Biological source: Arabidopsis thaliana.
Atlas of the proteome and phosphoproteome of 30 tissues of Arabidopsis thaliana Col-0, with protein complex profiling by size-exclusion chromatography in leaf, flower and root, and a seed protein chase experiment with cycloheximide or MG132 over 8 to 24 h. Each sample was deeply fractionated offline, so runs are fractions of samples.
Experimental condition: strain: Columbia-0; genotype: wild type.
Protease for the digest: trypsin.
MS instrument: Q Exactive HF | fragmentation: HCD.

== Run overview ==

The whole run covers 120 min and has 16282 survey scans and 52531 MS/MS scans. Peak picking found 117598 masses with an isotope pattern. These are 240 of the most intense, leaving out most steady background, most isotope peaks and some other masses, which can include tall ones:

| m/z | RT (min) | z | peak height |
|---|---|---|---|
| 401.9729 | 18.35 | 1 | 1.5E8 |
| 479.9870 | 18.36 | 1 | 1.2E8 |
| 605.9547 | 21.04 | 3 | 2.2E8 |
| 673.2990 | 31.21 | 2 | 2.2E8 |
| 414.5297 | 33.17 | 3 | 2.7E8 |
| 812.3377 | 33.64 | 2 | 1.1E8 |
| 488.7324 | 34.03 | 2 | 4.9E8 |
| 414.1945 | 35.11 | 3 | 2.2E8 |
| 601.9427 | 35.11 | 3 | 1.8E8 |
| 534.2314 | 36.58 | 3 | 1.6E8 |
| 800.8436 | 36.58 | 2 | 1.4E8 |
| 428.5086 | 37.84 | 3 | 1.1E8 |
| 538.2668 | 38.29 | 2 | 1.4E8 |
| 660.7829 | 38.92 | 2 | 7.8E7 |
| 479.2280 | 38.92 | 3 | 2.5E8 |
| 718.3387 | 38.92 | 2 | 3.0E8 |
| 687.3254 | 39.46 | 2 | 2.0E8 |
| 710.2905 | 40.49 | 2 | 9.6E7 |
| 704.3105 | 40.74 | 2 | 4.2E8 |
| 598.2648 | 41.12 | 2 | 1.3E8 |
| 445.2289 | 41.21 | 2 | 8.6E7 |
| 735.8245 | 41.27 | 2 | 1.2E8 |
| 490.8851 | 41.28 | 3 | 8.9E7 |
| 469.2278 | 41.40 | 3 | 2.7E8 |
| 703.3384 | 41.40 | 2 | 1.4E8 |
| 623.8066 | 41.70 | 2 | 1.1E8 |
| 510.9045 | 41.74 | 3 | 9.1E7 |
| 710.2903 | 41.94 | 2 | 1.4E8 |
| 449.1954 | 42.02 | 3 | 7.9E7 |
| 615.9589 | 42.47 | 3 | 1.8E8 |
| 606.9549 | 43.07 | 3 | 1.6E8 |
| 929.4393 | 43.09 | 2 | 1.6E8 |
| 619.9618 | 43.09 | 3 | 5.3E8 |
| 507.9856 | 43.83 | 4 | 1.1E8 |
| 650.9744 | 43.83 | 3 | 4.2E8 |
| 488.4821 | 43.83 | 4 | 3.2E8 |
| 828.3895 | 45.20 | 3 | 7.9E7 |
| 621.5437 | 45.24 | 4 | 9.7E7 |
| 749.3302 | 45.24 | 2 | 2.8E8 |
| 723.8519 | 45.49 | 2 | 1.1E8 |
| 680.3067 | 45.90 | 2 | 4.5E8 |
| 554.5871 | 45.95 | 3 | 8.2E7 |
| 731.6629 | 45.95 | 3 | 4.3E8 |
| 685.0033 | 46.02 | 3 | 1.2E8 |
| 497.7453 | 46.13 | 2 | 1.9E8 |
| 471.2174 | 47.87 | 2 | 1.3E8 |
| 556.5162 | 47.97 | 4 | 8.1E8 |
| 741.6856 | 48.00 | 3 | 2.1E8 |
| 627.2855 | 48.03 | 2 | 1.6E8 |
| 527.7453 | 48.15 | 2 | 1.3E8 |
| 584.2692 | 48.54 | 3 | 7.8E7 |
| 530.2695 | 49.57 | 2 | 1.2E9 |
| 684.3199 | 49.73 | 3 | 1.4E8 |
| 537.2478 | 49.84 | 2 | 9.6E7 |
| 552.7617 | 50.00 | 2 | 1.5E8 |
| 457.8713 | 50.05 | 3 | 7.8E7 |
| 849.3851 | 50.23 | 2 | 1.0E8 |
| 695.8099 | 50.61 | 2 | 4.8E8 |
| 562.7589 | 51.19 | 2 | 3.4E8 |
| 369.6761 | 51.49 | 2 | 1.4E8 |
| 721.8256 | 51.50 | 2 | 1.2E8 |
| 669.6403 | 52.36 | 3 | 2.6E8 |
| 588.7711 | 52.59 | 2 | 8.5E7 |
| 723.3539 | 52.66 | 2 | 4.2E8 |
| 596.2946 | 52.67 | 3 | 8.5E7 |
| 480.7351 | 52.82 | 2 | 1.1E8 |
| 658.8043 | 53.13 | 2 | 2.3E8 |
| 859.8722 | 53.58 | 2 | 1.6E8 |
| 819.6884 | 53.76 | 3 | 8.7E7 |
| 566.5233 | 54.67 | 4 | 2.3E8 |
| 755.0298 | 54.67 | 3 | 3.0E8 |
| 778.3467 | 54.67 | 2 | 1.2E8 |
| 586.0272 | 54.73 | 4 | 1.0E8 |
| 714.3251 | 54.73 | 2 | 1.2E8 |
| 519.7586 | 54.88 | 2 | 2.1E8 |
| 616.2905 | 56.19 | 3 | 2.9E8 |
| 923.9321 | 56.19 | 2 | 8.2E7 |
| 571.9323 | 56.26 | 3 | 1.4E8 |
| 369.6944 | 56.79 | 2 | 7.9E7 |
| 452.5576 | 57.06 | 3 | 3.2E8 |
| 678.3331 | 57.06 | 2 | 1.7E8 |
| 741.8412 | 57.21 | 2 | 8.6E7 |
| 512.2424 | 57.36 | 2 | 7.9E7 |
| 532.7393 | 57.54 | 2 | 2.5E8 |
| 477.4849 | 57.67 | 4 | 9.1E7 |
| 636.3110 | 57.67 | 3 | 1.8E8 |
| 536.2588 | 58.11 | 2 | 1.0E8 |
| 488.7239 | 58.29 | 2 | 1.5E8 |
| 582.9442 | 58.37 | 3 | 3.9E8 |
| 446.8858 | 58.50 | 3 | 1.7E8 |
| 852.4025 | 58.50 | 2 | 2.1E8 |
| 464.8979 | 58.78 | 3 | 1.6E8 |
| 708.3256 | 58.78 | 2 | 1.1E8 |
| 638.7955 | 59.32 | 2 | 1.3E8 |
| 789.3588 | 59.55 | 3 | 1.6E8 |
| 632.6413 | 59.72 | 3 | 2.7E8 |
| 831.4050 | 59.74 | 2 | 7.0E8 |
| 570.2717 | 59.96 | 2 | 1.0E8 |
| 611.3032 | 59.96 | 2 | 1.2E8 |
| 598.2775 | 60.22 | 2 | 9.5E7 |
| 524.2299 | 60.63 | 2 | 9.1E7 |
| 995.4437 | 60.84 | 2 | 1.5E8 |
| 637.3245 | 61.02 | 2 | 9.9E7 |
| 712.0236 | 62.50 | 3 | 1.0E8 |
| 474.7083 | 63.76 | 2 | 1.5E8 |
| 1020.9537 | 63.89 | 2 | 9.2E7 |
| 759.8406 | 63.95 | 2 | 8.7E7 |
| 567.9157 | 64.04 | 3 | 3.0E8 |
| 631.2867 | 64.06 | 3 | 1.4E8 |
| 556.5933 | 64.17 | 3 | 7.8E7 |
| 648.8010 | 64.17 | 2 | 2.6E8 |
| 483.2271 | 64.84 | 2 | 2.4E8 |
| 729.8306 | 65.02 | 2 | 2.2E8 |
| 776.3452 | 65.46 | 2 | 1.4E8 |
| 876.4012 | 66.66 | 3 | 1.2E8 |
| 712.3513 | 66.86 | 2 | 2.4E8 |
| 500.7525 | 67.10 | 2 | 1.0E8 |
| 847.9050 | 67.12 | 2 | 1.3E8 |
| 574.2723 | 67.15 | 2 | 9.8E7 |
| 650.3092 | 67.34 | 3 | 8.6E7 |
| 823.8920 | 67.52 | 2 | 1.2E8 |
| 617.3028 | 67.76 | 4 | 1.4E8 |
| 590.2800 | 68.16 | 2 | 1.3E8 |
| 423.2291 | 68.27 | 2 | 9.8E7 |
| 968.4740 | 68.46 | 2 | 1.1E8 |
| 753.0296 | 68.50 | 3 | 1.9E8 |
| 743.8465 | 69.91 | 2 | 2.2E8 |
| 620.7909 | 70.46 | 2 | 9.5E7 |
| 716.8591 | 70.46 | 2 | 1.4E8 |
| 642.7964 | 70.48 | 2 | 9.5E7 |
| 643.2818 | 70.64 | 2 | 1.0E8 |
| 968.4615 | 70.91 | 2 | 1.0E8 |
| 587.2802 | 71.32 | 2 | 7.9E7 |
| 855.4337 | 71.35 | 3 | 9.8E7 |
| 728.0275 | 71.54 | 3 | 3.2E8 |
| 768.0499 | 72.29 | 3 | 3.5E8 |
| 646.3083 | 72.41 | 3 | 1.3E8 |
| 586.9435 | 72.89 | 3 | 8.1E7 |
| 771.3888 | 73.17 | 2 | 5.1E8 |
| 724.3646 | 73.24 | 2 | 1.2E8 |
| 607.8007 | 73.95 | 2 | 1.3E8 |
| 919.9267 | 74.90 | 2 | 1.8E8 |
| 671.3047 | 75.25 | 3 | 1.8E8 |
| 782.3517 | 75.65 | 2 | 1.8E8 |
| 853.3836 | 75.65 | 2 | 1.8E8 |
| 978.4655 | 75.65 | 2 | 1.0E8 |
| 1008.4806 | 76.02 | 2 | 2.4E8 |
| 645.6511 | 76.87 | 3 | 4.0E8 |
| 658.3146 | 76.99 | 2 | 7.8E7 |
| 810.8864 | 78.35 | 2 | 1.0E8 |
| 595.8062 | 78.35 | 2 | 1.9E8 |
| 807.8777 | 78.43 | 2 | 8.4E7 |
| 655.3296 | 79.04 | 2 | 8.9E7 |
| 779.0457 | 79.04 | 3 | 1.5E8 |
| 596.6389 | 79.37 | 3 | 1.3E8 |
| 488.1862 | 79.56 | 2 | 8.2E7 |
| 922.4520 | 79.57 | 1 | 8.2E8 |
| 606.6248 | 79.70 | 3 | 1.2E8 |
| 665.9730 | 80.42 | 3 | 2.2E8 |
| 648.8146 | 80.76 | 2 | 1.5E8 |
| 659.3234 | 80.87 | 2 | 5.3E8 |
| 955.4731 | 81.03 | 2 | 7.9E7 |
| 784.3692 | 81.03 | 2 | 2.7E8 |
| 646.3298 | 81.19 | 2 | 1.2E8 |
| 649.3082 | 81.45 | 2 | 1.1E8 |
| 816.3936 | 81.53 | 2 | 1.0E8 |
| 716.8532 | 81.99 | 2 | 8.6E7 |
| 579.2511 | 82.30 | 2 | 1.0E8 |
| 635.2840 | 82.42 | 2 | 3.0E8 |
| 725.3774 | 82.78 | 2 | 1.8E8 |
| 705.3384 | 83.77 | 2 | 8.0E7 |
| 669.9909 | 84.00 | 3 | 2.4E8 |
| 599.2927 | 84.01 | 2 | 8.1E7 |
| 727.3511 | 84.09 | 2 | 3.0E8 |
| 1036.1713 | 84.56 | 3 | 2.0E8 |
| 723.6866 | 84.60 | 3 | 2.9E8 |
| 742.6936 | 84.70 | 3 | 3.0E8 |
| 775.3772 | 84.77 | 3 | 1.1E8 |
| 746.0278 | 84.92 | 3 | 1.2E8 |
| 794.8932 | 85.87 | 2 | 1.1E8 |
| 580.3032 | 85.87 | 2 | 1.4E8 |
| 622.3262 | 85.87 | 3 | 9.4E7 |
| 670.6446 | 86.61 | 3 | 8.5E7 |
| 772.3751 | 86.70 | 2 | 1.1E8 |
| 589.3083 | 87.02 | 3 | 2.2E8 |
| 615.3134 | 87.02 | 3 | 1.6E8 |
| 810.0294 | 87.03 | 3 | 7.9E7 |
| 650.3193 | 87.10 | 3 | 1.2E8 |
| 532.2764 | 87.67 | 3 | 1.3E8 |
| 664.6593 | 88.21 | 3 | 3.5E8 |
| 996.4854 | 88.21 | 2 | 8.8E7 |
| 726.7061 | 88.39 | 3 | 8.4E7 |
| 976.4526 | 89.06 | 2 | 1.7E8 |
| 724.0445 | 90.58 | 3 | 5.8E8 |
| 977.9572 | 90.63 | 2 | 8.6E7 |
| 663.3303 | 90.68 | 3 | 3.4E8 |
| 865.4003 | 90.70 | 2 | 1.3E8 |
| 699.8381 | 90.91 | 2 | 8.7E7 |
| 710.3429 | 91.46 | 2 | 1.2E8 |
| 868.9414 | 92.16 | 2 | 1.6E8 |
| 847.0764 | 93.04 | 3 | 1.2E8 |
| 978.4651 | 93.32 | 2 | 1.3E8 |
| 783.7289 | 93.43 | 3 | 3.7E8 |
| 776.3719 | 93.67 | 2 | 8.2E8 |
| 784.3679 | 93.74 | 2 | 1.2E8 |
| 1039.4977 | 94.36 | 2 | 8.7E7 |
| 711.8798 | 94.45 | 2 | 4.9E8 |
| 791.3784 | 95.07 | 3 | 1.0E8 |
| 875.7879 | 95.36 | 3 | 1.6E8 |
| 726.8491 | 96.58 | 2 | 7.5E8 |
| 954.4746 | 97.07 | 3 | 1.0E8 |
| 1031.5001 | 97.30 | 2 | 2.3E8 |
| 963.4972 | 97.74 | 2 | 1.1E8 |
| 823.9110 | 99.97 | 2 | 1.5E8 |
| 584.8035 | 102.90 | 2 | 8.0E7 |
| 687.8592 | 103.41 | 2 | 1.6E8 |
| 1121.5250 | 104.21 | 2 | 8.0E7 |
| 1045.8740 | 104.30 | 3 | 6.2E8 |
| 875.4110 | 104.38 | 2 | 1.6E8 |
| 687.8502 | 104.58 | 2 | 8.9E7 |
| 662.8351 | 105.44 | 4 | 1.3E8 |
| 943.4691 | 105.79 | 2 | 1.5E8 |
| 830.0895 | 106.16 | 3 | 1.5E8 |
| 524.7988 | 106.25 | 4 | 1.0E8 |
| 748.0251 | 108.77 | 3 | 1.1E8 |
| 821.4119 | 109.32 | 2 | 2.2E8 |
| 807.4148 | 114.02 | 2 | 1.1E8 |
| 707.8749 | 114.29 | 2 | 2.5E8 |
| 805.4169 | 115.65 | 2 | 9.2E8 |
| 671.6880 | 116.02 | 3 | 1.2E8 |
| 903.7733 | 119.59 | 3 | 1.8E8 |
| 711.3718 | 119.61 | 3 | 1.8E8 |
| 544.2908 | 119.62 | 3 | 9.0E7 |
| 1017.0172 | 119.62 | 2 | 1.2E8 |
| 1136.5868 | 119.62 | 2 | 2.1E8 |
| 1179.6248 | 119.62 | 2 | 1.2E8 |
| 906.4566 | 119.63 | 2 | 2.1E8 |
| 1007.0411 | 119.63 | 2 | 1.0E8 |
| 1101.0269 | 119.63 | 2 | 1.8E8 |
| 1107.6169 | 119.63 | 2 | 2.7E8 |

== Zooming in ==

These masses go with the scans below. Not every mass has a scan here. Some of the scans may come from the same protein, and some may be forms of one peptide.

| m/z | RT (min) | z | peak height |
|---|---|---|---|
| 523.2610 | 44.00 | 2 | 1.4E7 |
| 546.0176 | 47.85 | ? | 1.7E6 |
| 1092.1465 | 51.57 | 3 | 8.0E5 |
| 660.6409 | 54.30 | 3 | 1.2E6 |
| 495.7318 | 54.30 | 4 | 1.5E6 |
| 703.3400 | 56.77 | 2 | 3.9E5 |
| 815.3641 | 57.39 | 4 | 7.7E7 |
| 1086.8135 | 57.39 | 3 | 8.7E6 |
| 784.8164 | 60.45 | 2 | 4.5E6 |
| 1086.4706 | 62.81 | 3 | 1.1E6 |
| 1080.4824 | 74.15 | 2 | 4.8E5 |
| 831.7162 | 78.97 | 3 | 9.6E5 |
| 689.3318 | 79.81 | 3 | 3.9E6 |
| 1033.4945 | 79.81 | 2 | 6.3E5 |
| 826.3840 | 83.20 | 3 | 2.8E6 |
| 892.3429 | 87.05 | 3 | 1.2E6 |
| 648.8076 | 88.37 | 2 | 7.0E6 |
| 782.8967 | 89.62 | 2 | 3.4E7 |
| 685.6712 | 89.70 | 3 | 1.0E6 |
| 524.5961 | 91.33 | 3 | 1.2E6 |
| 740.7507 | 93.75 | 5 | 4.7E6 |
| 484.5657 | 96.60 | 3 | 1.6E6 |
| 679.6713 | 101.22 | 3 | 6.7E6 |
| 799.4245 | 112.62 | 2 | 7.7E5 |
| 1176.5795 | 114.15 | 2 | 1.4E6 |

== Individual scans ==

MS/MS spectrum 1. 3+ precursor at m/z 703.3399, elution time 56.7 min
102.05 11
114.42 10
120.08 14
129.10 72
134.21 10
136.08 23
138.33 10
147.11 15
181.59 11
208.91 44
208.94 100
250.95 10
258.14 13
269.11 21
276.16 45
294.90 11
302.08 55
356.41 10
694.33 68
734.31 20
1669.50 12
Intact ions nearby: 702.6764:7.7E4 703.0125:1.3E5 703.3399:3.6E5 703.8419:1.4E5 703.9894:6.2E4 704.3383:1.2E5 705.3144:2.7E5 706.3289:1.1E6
Putative IDs: no confident match

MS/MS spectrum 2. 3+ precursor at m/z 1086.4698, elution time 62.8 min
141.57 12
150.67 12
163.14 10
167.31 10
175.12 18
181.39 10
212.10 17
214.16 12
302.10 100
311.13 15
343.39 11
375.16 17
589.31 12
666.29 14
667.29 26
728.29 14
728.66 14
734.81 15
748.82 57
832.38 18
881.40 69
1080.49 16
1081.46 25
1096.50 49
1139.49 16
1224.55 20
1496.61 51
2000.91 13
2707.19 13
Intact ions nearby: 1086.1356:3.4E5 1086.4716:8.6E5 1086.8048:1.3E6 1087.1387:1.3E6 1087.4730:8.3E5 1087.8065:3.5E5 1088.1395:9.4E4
Putative IDs:
* (-17.03)-QAQQQQHYGSHGYPNYYQSQTEM(+15.99)SLER	probable, 90%
Source protein: Uncharacterized protein F15D2.27 (F15D2.27, Q9C7R5)
Assignments: 175.12: y1, 212.10: int(PN), 311.13: b3, 375.16: int(YPN), 666.29: int(PNYYQ), 667.29: b12(2+), 748.82: b13(2+), 832.38: b7, 881.40: y7, 1080.49: p-H2O(3+), 1081.46: b18(2+), 1096.50: y9, 1139.49: b10, 1224.55: y10, 1496.61: b13

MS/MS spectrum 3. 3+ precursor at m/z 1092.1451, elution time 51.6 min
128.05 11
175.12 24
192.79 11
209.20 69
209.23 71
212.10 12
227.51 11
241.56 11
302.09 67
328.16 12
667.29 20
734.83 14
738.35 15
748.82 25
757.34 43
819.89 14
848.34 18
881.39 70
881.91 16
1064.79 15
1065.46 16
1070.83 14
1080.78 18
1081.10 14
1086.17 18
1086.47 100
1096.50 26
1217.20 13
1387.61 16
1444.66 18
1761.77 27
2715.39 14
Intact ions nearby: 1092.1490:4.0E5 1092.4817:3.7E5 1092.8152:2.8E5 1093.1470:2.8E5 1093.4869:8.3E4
Compared with scan 2, this peptide measures about 17.03 Da heavier. Shared peaks include scan 2's y1, y7 and y9. Moved by the same mass, divided by the ion's charge: that scan's b3 to 328.16, b13(2+) to 757.34.
Putative IDs:
* QAQQQQHYGSHGYPNYYQSQTEM(+15.99)SLER	uncertain, 60%
* something unlisted	uncertain, 40%
Source protein: Uncharacterized protein F15D2.27 (F15D2.27, Q9C7R5), if the peptide is right
Assignments: 175.12: y1, 212.10: int(PN), 328.16: b3, 667.29: b12-NH3(2+), 748.82: b13-NH3(2+), 757.34: b13(2+), 881.39: y7, 1086.47: p-NH3(3+), 1096.50: y9, 1387.61: y11, 1761.77: y14

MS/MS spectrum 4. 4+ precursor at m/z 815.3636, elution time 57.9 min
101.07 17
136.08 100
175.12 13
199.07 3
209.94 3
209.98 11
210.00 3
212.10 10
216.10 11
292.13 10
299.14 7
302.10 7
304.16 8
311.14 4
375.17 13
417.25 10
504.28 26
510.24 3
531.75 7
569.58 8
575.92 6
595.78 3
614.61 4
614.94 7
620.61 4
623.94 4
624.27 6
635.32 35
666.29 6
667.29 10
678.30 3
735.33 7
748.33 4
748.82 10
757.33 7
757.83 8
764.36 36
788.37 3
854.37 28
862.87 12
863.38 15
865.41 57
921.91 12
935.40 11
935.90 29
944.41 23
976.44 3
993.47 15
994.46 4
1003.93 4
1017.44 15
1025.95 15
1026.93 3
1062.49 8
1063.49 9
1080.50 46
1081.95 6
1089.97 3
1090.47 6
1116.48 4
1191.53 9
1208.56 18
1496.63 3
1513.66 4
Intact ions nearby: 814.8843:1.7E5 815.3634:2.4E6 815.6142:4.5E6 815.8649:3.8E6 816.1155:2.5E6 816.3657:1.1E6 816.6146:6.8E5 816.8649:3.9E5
Putative IDs:
* QAQQQQHYGSHGYPNYYQSQTEMSLER	secure, 99%
Source protein: Uncharacterized protein F15D2.27 (F15D2.27, Q9C7R5)
Assignments: 101.07: a1, 136.08: Imm-Y, 175.12: y1, 212.10: int(PN), 216.10: int(QS), 292.13: int(YQ), 304.16: y2, 311.14: b3-NH3, 375.17: int(YPN), 417.25: y3, 504.28: y4, 531.75: y9-H2O(2+), 595.78: y10-H2O(2+), 635.32: y5, 666.29: int(PNYYQ), 667.29: b12-NH3(2+), 748.33: b13-H2O(2+), 748.82: b13-NH3(2+), 757.33: b13(2+), 757.83: b13(2+)+i, 764.36: y6, 854.37: b15-NH3(2+), 862.87: b15(2+), 863.38: b15(2+)+i, 865.41: y7, 935.40: b16-H2O(2+), 935.90: b16-NH3(2+), 944.41: b16(2+), 976.44: y8-NH3, 993.47: y8, 1017.44: b17-NH3(2+), 1025.95: b17(2+), 1062.49: y9-H2O, 1063.49: y9-H2O+i, 1080.50: y9, 1089.97: b18(2+), 1090.47: b18(2+)+i, 1191.53: y10-NH3, 1208.56: y10, 1496.63: b13-NH3, 1513.66: b13

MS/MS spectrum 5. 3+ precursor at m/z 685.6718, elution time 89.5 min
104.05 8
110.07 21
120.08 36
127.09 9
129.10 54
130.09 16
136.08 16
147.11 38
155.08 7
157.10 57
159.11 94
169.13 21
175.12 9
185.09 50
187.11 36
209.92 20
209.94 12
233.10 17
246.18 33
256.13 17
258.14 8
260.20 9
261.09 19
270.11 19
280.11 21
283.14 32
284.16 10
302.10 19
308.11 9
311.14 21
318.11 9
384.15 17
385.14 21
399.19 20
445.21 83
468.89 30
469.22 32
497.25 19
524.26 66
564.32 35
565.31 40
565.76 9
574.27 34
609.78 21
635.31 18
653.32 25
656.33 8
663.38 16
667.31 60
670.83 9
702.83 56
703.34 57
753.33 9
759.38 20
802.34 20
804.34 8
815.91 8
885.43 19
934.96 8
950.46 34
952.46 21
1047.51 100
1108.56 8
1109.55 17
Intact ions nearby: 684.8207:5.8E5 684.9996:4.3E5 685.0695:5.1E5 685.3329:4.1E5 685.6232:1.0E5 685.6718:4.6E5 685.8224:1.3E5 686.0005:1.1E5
Putative IDs:
* SPVDFTTLELHNLM(+15.99)YEK isolated at M+2	favoured, 80%
* something unlisted	outside chance, 20%
Source protein: THO complex subunit 5A (THO5A, F4HRC1), if the peptide is right
Assignments: 104.05: Imm-M, 110.07: Imm-H, 120.08: Imm-F, 129.10: y1-H2O, 130.09: y1-NH3, 136.08: Imm-Y, 147.11: y1, 157.10: a2, 185.09: b2, 258.14: y2-H2O, 284.16: b3, 399.19: b4, 653.32: y10(2+), 885.43: y14(2+), 934.96: y15(2+), 950.46: y7

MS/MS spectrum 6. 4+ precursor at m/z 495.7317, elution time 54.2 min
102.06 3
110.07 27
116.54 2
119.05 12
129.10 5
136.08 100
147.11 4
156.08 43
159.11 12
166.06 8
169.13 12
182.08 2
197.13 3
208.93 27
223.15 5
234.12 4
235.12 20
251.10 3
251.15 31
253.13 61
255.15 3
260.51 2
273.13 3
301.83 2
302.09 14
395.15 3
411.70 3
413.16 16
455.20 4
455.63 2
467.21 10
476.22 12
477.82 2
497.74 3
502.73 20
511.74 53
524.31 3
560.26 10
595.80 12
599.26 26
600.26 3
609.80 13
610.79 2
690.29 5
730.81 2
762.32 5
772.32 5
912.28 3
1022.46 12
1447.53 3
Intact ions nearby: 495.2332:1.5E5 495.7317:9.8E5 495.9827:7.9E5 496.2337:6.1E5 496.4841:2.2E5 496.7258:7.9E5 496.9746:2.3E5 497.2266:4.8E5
Putative IDs:
* LHTFEGHEAPVYSVC(+57.02)PH	secure, 99%
Source protein: Topless-related protein 4 (TPR4, Q27GK7)
Assignments: 102.06: Imm-E, 110.07: Imm-H, 136.08: Imm-Y, 156.08: y1, 169.13: int(PV-CO), 197.13: int(PV), 223.15: a2, 235.12: y2-H2O, 251.10: int(YS), 251.15: b2, 253.13: y2, 395.15: y3-H2O, 411.70: b7(2+), 413.16: y3, 467.21: b8-H2O(2+), 476.22: b8(2+), 502.73: b9-H2O(2+), 511.74: b9(2+), 560.26: b10(2+), 599.26: y5, 609.80: b11(2+), 762.32: y6, 1022.46: b9

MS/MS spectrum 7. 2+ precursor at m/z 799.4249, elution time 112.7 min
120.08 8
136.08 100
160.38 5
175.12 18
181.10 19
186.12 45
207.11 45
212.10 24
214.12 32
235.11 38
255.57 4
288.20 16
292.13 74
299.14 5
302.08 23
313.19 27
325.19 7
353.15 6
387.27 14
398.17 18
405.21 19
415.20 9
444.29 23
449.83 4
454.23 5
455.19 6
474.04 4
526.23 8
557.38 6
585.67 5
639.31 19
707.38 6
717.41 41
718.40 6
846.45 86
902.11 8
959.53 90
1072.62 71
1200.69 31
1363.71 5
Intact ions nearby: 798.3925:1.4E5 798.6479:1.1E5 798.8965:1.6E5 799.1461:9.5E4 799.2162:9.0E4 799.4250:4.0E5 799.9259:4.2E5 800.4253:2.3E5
Putative IDs:
* AYYQLLEC(+57.02)LGVIR	secure, 99%
Source protein: Sialyltransferase-like protein 1 (SIA1, Q8VZJ0)
Assignments: 136.08: Imm-Y, 175.12: y1, 207.11: a2, 235.11: b2, 288.20: y2, 292.13: int(YQ), 387.27: y3, 398.17: b3, 405.21: int(YQL), 444.29: y4, 455.19: int(YYQ), 526.23: b4, 557.38: y5, 639.31: b5, 717.41: y6, 846.45: y7, 959.53: y8, 1072.62: y9, 1200.69: y10

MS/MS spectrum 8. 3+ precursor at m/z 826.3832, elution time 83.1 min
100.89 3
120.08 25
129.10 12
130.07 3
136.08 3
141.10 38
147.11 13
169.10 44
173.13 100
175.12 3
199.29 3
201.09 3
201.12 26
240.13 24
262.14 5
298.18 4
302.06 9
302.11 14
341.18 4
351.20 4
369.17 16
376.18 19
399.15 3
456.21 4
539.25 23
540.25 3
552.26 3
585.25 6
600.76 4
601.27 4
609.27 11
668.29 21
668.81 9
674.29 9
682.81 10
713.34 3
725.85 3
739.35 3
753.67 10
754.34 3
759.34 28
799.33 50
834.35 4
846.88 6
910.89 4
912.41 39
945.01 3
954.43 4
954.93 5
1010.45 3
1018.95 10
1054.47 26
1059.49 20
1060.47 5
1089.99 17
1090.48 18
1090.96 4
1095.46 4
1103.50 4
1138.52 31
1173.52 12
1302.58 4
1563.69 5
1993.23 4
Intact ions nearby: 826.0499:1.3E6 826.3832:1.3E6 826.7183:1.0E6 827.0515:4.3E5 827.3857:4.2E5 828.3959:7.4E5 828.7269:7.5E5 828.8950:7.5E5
Putative IDs:
* SLPAAESEKFNENFLMEYNDK isolated at M+1	secure, 99%
Source protein: COP9 signalosome complex subunit 6b (CSN6B, Q8W1P0)
Assignments: 120.08: Imm-F, 129.10: y1-H2O, 136.08: Imm-Y, 141.10: int(PA-CO), 147.11: y1, 169.10: int(PA), 173.13: a2, 201.09: int(AE), 201.12: b2, 240.13: int(PAA), 262.14: y2, 298.18: b3, 351.20: b4-H2O, 369.17: int(PAAE), 376.18: y3, 456.21: int(PAAES), 539.25: y4, 585.25: int(PAAESE), 668.29: y5, 759.34: y19(3+), 799.33: y6, 912.41: y7, 954.43: y15(2+), 954.93: y15(2+)+i, 1010.45: y16-NH3(2+), 1018.95: y16(2+), 1054.47: y17(2+), 1059.49: y8, 1089.99: y18(2+), 1138.52: y19(2+), 1173.52: y9, 1302.58: y10, 1563.69: y12

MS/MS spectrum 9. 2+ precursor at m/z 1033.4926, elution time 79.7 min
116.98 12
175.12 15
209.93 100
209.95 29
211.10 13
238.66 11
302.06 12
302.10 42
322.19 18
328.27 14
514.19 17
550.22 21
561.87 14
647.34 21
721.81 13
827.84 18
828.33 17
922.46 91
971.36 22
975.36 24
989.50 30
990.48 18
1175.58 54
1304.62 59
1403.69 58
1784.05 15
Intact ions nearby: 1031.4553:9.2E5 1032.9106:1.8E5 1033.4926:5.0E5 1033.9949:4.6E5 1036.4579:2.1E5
Putative IDs:
* EGESFIVEWNESEGAVKR	probable, 90%
Source protein: Topless-related protein 4 (TPR4, Q27GK7)
Assignments: 175.12: y1, 550.22: b5, 989.50: y9, 1175.58: y10, 1304.62: y11, 1403.69: y12

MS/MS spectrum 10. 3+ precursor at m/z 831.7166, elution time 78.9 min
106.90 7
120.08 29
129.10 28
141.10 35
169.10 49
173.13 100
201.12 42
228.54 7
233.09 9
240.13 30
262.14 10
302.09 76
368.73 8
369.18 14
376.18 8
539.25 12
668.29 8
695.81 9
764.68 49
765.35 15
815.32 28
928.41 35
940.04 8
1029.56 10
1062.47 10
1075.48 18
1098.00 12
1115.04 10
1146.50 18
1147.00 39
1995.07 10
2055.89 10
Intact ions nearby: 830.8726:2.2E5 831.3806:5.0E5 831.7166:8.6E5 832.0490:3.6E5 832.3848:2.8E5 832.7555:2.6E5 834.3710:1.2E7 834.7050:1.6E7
Putative IDs:
* SLPAAESEKFNENFLM(+15.99)EYNDK isolated at M+1	secure, 98%
Source protein: COP9 signalosome complex subunit 6b (CSN6B, Q8W1P0)
Assignments: 120.08: Imm-F, 129.10: y1-H2O, 141.10: int(PA-CO), 169.10: int(PA), 173.13: a2, 201.12: b2, 240.13: int(PAA), 262.14: y2, 369.18: int(PAAE), 376.18: y3, 539.25: y4, 668.29: y5, 764.68: y19(3+), 815.32: y6, 928.41: y7, 1062.47: y17(2+), 1075.48: y8, 1098.00: y18(2+), 1146.50: y19(2+), 1147.00: y19(2+)+i

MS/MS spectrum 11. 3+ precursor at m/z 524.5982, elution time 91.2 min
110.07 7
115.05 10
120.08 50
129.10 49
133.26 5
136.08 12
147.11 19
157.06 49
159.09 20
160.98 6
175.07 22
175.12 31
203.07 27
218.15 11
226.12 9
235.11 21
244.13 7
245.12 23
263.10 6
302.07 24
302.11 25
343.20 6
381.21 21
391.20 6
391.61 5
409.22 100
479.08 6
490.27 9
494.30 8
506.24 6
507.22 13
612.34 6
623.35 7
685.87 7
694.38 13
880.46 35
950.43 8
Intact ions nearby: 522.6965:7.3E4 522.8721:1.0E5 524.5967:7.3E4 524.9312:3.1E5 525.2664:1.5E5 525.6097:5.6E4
Putative IDs:
* SDFDKVWAEIYAK	secure, 99%
Source protein: Paired amphipathic helix protein Sin3-like 3 (SNL3, O48686)
Assignments: 120.08: Imm-F, 129.10: y1-H2O, 136.08: Imm-Y, 147.11: y1, 159.09: Imm-W, 175.07: a2, 203.07: b2, 218.15: y2, 381.21: y3, 391.20: int(FDK), 490.27: y8(2+), 494.30: y4, 880.46: y7

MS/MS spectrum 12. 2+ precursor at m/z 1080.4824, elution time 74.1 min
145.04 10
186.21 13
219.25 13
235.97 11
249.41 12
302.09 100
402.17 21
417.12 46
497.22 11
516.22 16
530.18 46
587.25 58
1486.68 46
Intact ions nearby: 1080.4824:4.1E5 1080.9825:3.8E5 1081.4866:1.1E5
Putative IDs:
* (+42.01)-MDLNASPQPEEDDEPFKR	uncertain, 60%
* something unlisted	uncertain, 40%
Source protein: mRNA guanylyltransferase (At5g01290, Q8GSD7), if the peptide is right
Assignments: 402.17: b3, 516.22: b4, 587.25: b5, 1486.68: y12

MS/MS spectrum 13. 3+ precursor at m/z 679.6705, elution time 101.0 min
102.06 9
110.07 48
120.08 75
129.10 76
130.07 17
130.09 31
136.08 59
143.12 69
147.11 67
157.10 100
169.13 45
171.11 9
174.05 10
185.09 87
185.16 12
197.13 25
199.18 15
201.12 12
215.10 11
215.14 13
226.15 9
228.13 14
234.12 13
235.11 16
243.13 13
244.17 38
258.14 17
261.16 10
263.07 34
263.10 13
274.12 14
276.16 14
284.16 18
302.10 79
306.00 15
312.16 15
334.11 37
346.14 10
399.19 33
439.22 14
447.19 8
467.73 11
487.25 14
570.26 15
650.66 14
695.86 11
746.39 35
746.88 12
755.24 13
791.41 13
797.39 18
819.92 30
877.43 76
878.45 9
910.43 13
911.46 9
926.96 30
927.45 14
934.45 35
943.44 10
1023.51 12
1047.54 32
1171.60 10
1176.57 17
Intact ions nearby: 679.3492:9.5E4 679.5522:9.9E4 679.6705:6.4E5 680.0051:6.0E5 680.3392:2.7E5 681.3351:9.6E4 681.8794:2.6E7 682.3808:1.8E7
Putative IDs:
* SPVDFTTLELHNLMYEK	secure, 99%
Source protein: THO complex subunit 5A (THO5A, F4HRC1)
Assignments: 102.06: Imm-E, 110.07: Imm-H, 120.08: Imm-F, 129.10: y1-H2O, 130.09: y1-NH3, 136.08: Imm-Y, 147.11: y1, 157.10: a2, 169.13: int(PV-CO), 185.09: b2, 197.13: int(PV), 215.10: int(VD), 215.14: int(TL), 228.13: int(NL), 243.13: int(LE), 258.14: y2-H2O, 276.16: y2, 284.16: b3, 312.16: int(PVD), 399.19: b4, 439.22: y3, 467.73: y7(2+), 570.26: y4, 650.66: y16(3+), 695.86: y11(2+), 746.39: y12(2+), 797.39: y6, 819.92: y13(2+), 877.43: y14(2+), 926.96: y15(2+), 934.45: y7, 1047.54: y8, 1176.57: y9

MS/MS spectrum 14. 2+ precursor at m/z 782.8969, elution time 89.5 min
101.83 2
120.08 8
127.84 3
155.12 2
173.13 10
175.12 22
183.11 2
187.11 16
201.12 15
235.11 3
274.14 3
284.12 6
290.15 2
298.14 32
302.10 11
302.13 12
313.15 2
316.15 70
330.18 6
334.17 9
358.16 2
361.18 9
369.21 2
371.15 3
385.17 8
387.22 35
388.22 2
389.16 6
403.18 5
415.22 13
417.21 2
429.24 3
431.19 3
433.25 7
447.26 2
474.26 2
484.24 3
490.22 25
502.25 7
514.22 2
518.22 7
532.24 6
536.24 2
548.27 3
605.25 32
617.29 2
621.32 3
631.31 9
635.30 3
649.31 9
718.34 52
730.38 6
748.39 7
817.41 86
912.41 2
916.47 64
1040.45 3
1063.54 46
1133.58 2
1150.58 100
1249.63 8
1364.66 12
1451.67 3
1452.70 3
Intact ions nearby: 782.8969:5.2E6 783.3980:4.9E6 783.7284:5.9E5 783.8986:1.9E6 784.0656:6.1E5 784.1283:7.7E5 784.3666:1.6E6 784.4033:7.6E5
Putative IDs:
* LSDVSFVVLDEADR	secure, 99%
Source protein: DEAD-box ATP-dependent RNA helicase 5 (RH5, Q9C551)
Assignments: 120.08: Imm-F, 173.13: a2, 175.12: y1, 183.11: b2-H2O, 187.11: int(VS), 201.12: b2, 235.11: int(SF), 284.12: int(SDV-H2O), 290.15: y2, 298.14: b3-H2O, 302.13: int(SDV), 316.15: b3, 334.17: int(VSF), 358.16: int(LDE), 361.18: y3, 387.22: a4, 389.16: int(SDVS), 415.22: b4, 433.25: int(VSFV), 474.26: a5, 484.24: b5-H2O, 490.22: y4, 502.25: b5, 605.25: y5, 621.32: a6, 631.31: b6-H2O, 649.31: b6, 718.34: y6, 730.38: b7-H2O, 748.39: b7, 817.41: y7, 916.47: y8, 1063.54: y9, 1150.58: y10, 1249.63: y11, 1364.66: y12

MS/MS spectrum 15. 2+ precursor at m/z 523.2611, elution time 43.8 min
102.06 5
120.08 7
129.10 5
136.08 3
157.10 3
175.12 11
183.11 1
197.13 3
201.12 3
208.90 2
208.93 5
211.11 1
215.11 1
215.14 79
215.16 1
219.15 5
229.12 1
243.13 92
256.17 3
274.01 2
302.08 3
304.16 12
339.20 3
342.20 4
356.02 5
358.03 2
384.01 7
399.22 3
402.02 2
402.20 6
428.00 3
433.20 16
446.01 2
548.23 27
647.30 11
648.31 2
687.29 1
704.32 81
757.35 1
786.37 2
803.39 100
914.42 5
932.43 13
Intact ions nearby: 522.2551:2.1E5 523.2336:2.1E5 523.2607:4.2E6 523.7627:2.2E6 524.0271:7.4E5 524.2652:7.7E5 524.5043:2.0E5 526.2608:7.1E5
Putative IDs:
* LEVGVDEER	secure, 99%
Source protein: THO complex subunit 5A (THO5A, F4HRC1)
Assignments: 102.06: Imm-E, 129.10: int(VG-CO), 157.10: int(VG), 175.12: y1, 201.12: int(EV-CO), 211.11: int(EV-H2O), 215.14: a2, 229.12: int(EV), 243.13: b2, 256.17: int(VGV), 304.16: y2, 342.20: b3, 399.22: b4, 402.20: y7(2+), 433.20: y3, 548.23: y4, 647.30: y5, 687.29: y6-NH3, 704.32: y6, 786.37: y7-NH3, 803.39: y7, 914.42: y8-H2O, 932.43: y8

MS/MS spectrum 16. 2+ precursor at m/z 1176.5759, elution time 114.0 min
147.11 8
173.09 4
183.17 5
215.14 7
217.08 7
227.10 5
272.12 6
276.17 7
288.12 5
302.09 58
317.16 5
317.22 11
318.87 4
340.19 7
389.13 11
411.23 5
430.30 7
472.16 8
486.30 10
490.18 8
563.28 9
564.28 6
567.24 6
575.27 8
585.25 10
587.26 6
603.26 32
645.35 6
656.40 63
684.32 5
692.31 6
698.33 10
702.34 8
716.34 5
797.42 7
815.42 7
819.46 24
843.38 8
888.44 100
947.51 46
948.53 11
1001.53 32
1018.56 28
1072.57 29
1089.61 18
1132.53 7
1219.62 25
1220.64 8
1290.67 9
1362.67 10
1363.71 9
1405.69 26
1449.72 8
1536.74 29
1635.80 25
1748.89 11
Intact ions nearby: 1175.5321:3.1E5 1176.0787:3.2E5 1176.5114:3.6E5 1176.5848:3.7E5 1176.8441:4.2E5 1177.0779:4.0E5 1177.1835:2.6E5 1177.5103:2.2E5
Putative IDs:
* TDGDTIIVMDAFALPVEGTETR isolated at M+1	secure, 99%
Source protein: COP9 signalosome complex subunit 5b (CSN5B, Q9FVU9)
Assignments: 215.14: int(TI), 217.08: b2, 276.17: y2, 389.13: b4, 472.16: b5-H2O, 490.18: b5, 563.28: y5, 575.27: a6, 585.25: b6-H2O, 603.26: b6, 692.31: y6, 698.33: b7-H2O, 716.34: b7, 797.42: b8-H2O, 815.42: b8, 888.44: y8, 1001.53: y9, 1072.57: y10, 1132.53: b11, 1219.62: y11, 1290.67: y12, 1405.69: y13, 1536.74: y14, 1635.80: y15, 1748.89: y16

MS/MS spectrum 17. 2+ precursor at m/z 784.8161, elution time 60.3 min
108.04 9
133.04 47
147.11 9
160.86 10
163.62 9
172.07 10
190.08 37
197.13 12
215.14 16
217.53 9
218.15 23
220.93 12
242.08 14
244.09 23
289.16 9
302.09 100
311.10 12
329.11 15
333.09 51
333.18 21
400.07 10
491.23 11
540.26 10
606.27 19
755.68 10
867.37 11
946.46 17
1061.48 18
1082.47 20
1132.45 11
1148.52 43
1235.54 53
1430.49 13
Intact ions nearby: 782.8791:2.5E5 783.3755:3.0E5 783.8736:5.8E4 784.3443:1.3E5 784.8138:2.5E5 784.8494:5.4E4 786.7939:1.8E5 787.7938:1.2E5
Putative IDs:
* DGC(+57.02)SSDYSSYLDAK isolated at M+1	secure, 99%
Source protein: Protein arginine methyltransferase NDUFAF7 (F13M7.11, Q9MAT8)
Assignments: 133.04: Imm-C(cam), 147.11: y1, 218.15: y2, 333.09: b3, 333.18: y3, 946.46: y8, 1061.48: y9, 1148.52: y10, 1235.54: y11

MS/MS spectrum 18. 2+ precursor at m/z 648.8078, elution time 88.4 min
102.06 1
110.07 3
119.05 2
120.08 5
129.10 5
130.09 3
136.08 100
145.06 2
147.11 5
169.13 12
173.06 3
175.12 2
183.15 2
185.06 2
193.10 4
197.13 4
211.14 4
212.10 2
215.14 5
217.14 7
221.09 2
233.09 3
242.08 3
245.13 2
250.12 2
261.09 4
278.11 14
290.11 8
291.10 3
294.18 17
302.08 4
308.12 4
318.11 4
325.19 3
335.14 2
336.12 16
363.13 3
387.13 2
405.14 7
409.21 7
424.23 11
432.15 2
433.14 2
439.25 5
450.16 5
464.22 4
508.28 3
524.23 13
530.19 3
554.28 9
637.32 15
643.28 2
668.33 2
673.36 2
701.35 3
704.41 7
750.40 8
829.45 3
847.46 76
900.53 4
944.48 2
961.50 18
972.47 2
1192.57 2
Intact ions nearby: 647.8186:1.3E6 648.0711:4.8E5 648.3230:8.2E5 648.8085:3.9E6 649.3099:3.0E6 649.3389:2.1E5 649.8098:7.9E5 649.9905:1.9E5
Putative IDs:
* DGYNPLLDDFK	secure, 99%
Source protein: Protein arginine methyltransferase NDUFAF7 (F13M7.11, Q9MAT8)
Assignments: 120.08: Imm-F, 129.10: y1-H2O, 130.09: y1-NH3, 136.08: Imm-Y, 145.06: a2, 147.11: y1, 173.06: b2, 183.15: int(PL-CO), 193.10: int(GY-CO), 211.14: int(PL), 212.10: int(NP), 221.09: int(GY), 250.12: int(YN-CO), 278.11: int(YN), 294.18: y2, 308.12: a3, 318.11: b3-H2O, 325.19: int(NPL), 335.14: int(GYN), 336.12: b3, 409.21: y3, 424.23: y7(2+), 432.15: b4-H2O, 433.14: b4-NH3, 439.25: int(PLLD), 450.16: b4, 524.23: y4, 530.19: b5-NH3, 554.28: int(PLLDD), 637.32: y5, 643.28: b6-NH3, 701.35: int(PLLDDF), 750.40: y6, 829.45: y7-H2O, 847.46: y7, 961.50: y8

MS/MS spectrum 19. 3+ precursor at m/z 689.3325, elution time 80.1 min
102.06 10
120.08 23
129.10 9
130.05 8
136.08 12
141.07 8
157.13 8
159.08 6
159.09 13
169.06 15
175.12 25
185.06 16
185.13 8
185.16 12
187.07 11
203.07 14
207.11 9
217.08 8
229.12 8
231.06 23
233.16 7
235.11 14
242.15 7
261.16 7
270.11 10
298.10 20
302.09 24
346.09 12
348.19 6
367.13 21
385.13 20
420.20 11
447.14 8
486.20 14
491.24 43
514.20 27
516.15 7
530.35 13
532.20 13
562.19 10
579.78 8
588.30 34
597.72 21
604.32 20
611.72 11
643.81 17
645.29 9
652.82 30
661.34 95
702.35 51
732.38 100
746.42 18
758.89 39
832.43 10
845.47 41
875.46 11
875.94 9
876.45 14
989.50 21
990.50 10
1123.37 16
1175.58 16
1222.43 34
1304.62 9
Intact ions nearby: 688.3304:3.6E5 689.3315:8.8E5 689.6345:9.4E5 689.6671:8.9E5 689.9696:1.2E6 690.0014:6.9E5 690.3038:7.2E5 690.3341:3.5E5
Same neutral mass as scan 9, at another charge and at about the same time. Shared peaks include that scan's y1, y9, y10 and y11.
Putative IDs:
* EGESFIVEWNESEGAVKR	secure, 99%
Source protein: Topless-related protein 4 (TPR4, Q27GK7)
Assignments: 102.06: a1, 120.08: Imm-F, 159.08: a2, 159.09: Imm-W, 169.06: b2-H2O, 175.12: y1, 187.07: b2, 298.10: b3-H2O, 348.19: int(SFI), 385.13: b4-H2O, 530.35: y5, 532.20: b5-H2O, 579.78: y10-NH3(2+), 588.30: y10(2+), 643.81: y11-H2O(2+), 645.29: b6-H2O, 652.82: y11(2+), 702.35: y12(2+), 746.42: y7, 758.89: y13(2+), 832.43: y14(2+), 875.46: y8, 875.94: y15(2+), 876.45: y15(2+)+i, 989.50: y9, 1175.58: y10, 1304.62: y11

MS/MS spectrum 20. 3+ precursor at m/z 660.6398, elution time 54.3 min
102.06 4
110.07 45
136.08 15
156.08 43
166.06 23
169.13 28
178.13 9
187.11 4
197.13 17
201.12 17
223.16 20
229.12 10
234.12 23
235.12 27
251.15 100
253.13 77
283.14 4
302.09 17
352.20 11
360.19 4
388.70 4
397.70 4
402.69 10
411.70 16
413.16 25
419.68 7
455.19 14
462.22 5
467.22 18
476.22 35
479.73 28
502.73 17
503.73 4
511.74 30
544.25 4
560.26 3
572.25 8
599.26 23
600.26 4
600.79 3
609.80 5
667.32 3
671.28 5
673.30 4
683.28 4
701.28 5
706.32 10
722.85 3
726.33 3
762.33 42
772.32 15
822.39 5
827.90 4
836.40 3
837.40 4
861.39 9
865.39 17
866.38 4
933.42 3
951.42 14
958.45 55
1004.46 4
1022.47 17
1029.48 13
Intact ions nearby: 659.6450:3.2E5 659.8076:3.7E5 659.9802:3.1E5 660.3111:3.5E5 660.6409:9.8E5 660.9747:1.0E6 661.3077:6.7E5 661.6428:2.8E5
The same neutral mass as scan 6, at another charge and at about the same time. Recurring here: scan 6's b9(2+), b10(2+), b11(2+), y1, y2, y3, y5 and y6.
Putative IDs:
* LHTFEGHEAPVYSVC(+57.02)PH	secure, 99%
Source protein: Topless-related protein 4 (TPR4, Q27GK7)
Assignments: 102.06: Imm-E, 110.07: Imm-H, 136.08: Imm-Y, 156.08: y1, 169.13: int(PV-CO), 187.11: int(SV), 197.13: int(PV), 223.16: a2, 235.12: y2-H2O, 251.15: b2, 253.13: y2, 352.20: b3, 360.19: int(PVY), 402.69: b7-H2O(2+), 411.70: b7(2+), 413.16: y3, 467.22: b8-H2O(2+), 476.22: b8(2+), 479.73: y8(2+), 502.73: b9-H2O(2+), 511.74: b9(2+), 560.26: b10(2+), 599.26: y5, 600.79: b11-H2O(2+), 609.80: b11(2+), 667.32: b6-H2O, 706.32: int(PVYSVC(+57.02)), 762.33: y6, 822.39: b7, 861.39: y7, 865.39: y15(2+), 933.42: b8-H2O, 958.45: y8, 1004.46: b9-H2O, 1022.47: b9, 1029.48: y9

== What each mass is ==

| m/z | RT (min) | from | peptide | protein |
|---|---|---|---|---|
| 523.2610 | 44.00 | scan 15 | LEVGVDEER | THO5A |
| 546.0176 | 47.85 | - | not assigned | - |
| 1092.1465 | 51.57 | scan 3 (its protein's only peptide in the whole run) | QAQQQQHYGSHGYPNYYQSQTEM(+15.99)SLER (uncertain) | F15D2.27, if the peptide is right (rests on one peptide) |
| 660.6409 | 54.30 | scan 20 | LHTFEGHEAPVYSVC(+57.02)PH | TPR4 |
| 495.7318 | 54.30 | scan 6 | LHTFEGHEAPVYSVC(+57.02)PH | TPR4 |
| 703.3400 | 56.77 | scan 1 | not assigned | - |
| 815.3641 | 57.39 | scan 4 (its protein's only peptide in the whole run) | QAQQQQHYGSHGYPNYYQSQTEMSLER | F15D2.27 (rests on one peptide) |
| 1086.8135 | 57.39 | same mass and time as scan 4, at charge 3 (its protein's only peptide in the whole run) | QAQQQQHYGSHGYPNYYQSQTEMSLER | F15D2.27 (rests on one peptide) |
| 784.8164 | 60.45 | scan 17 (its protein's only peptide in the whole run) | DGC(+57.02)SSDYSSYLDAK isolated at M+1 | F13M7.11 (rests on one peptide) |
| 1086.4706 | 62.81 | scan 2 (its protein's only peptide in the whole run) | (-17.03)-QAQQQQHYGSHGYPNYYQSQTEM(+15.99)SLER | F15D2.27 (rests on one peptide) |
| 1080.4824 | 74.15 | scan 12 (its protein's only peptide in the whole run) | (+42.01)-MDLNASPQPEEDDEPFKR (uncertain) | mRNA guanylyltransferase (Q8GSD7), if the peptide is right (rests on one peptide) |
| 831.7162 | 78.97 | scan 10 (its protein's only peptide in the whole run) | SLPAAESEKFNENFLM(+15.99)EYNDK isolated at M+1 | CSN6B (rests on one peptide) |
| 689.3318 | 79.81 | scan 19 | EGESFIVEWNESEGAVKR | TPR4 |
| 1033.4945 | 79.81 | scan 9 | EGESFIVEWNESEGAVKR | TPR4 |
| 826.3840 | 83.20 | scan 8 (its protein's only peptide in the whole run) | SLPAAESEKFNENFLMEYNDK isolated at M+1 | CSN6B (rests on one peptide) |
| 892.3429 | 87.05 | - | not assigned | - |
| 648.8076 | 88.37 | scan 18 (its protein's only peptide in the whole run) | DGYNPLLDDFK | F13M7.11 (rests on one peptide) |
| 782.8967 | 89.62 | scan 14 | LSDVSFVVLDEADR | RH5 |
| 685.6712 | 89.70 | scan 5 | SPVDFTTLELHNLM(+15.99)YEK isolated at M+2 (uncertain) | THO5A, if the peptide is right |
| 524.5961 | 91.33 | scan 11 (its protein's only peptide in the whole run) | SDFDKVWAEIYAK | SNL3 (rests on one peptide) |
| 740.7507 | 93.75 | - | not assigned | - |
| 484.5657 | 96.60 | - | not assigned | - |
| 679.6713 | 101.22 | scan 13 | SPVDFTTLELHNLMYEK | THO5A |
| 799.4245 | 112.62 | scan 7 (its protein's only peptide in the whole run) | AYYQLLEC(+57.02)LGVIR | SIA1 (rests on one peptide) |
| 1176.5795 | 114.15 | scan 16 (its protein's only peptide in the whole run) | TDGDTIIVMDAFALPVEGTETR isolated at M+1 | CSN5B (rests on one peptide) |

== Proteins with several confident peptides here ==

- Scans 6, 9, 19 and 20: 2 peptides of Topless-related protein 4 (TPR4, Q27GK7). These scans cover residues 501-517 and 575-592 of its 1135 residues.
- Scans 13 and 15: 2 peptides of THO complex subunit 5A (THO5A, F4HRC1). These scans cover residues 85-101 and 278-286 of its 452 residues. Scan 5 may belong here too.
- Scans 17 and 18: 2 peptides of Protein arginine methyltransferase NDUFAF7 (F13M7.11, Q9MAT8). These scans cover residues 378-391 and 455-465 of its 479 residues.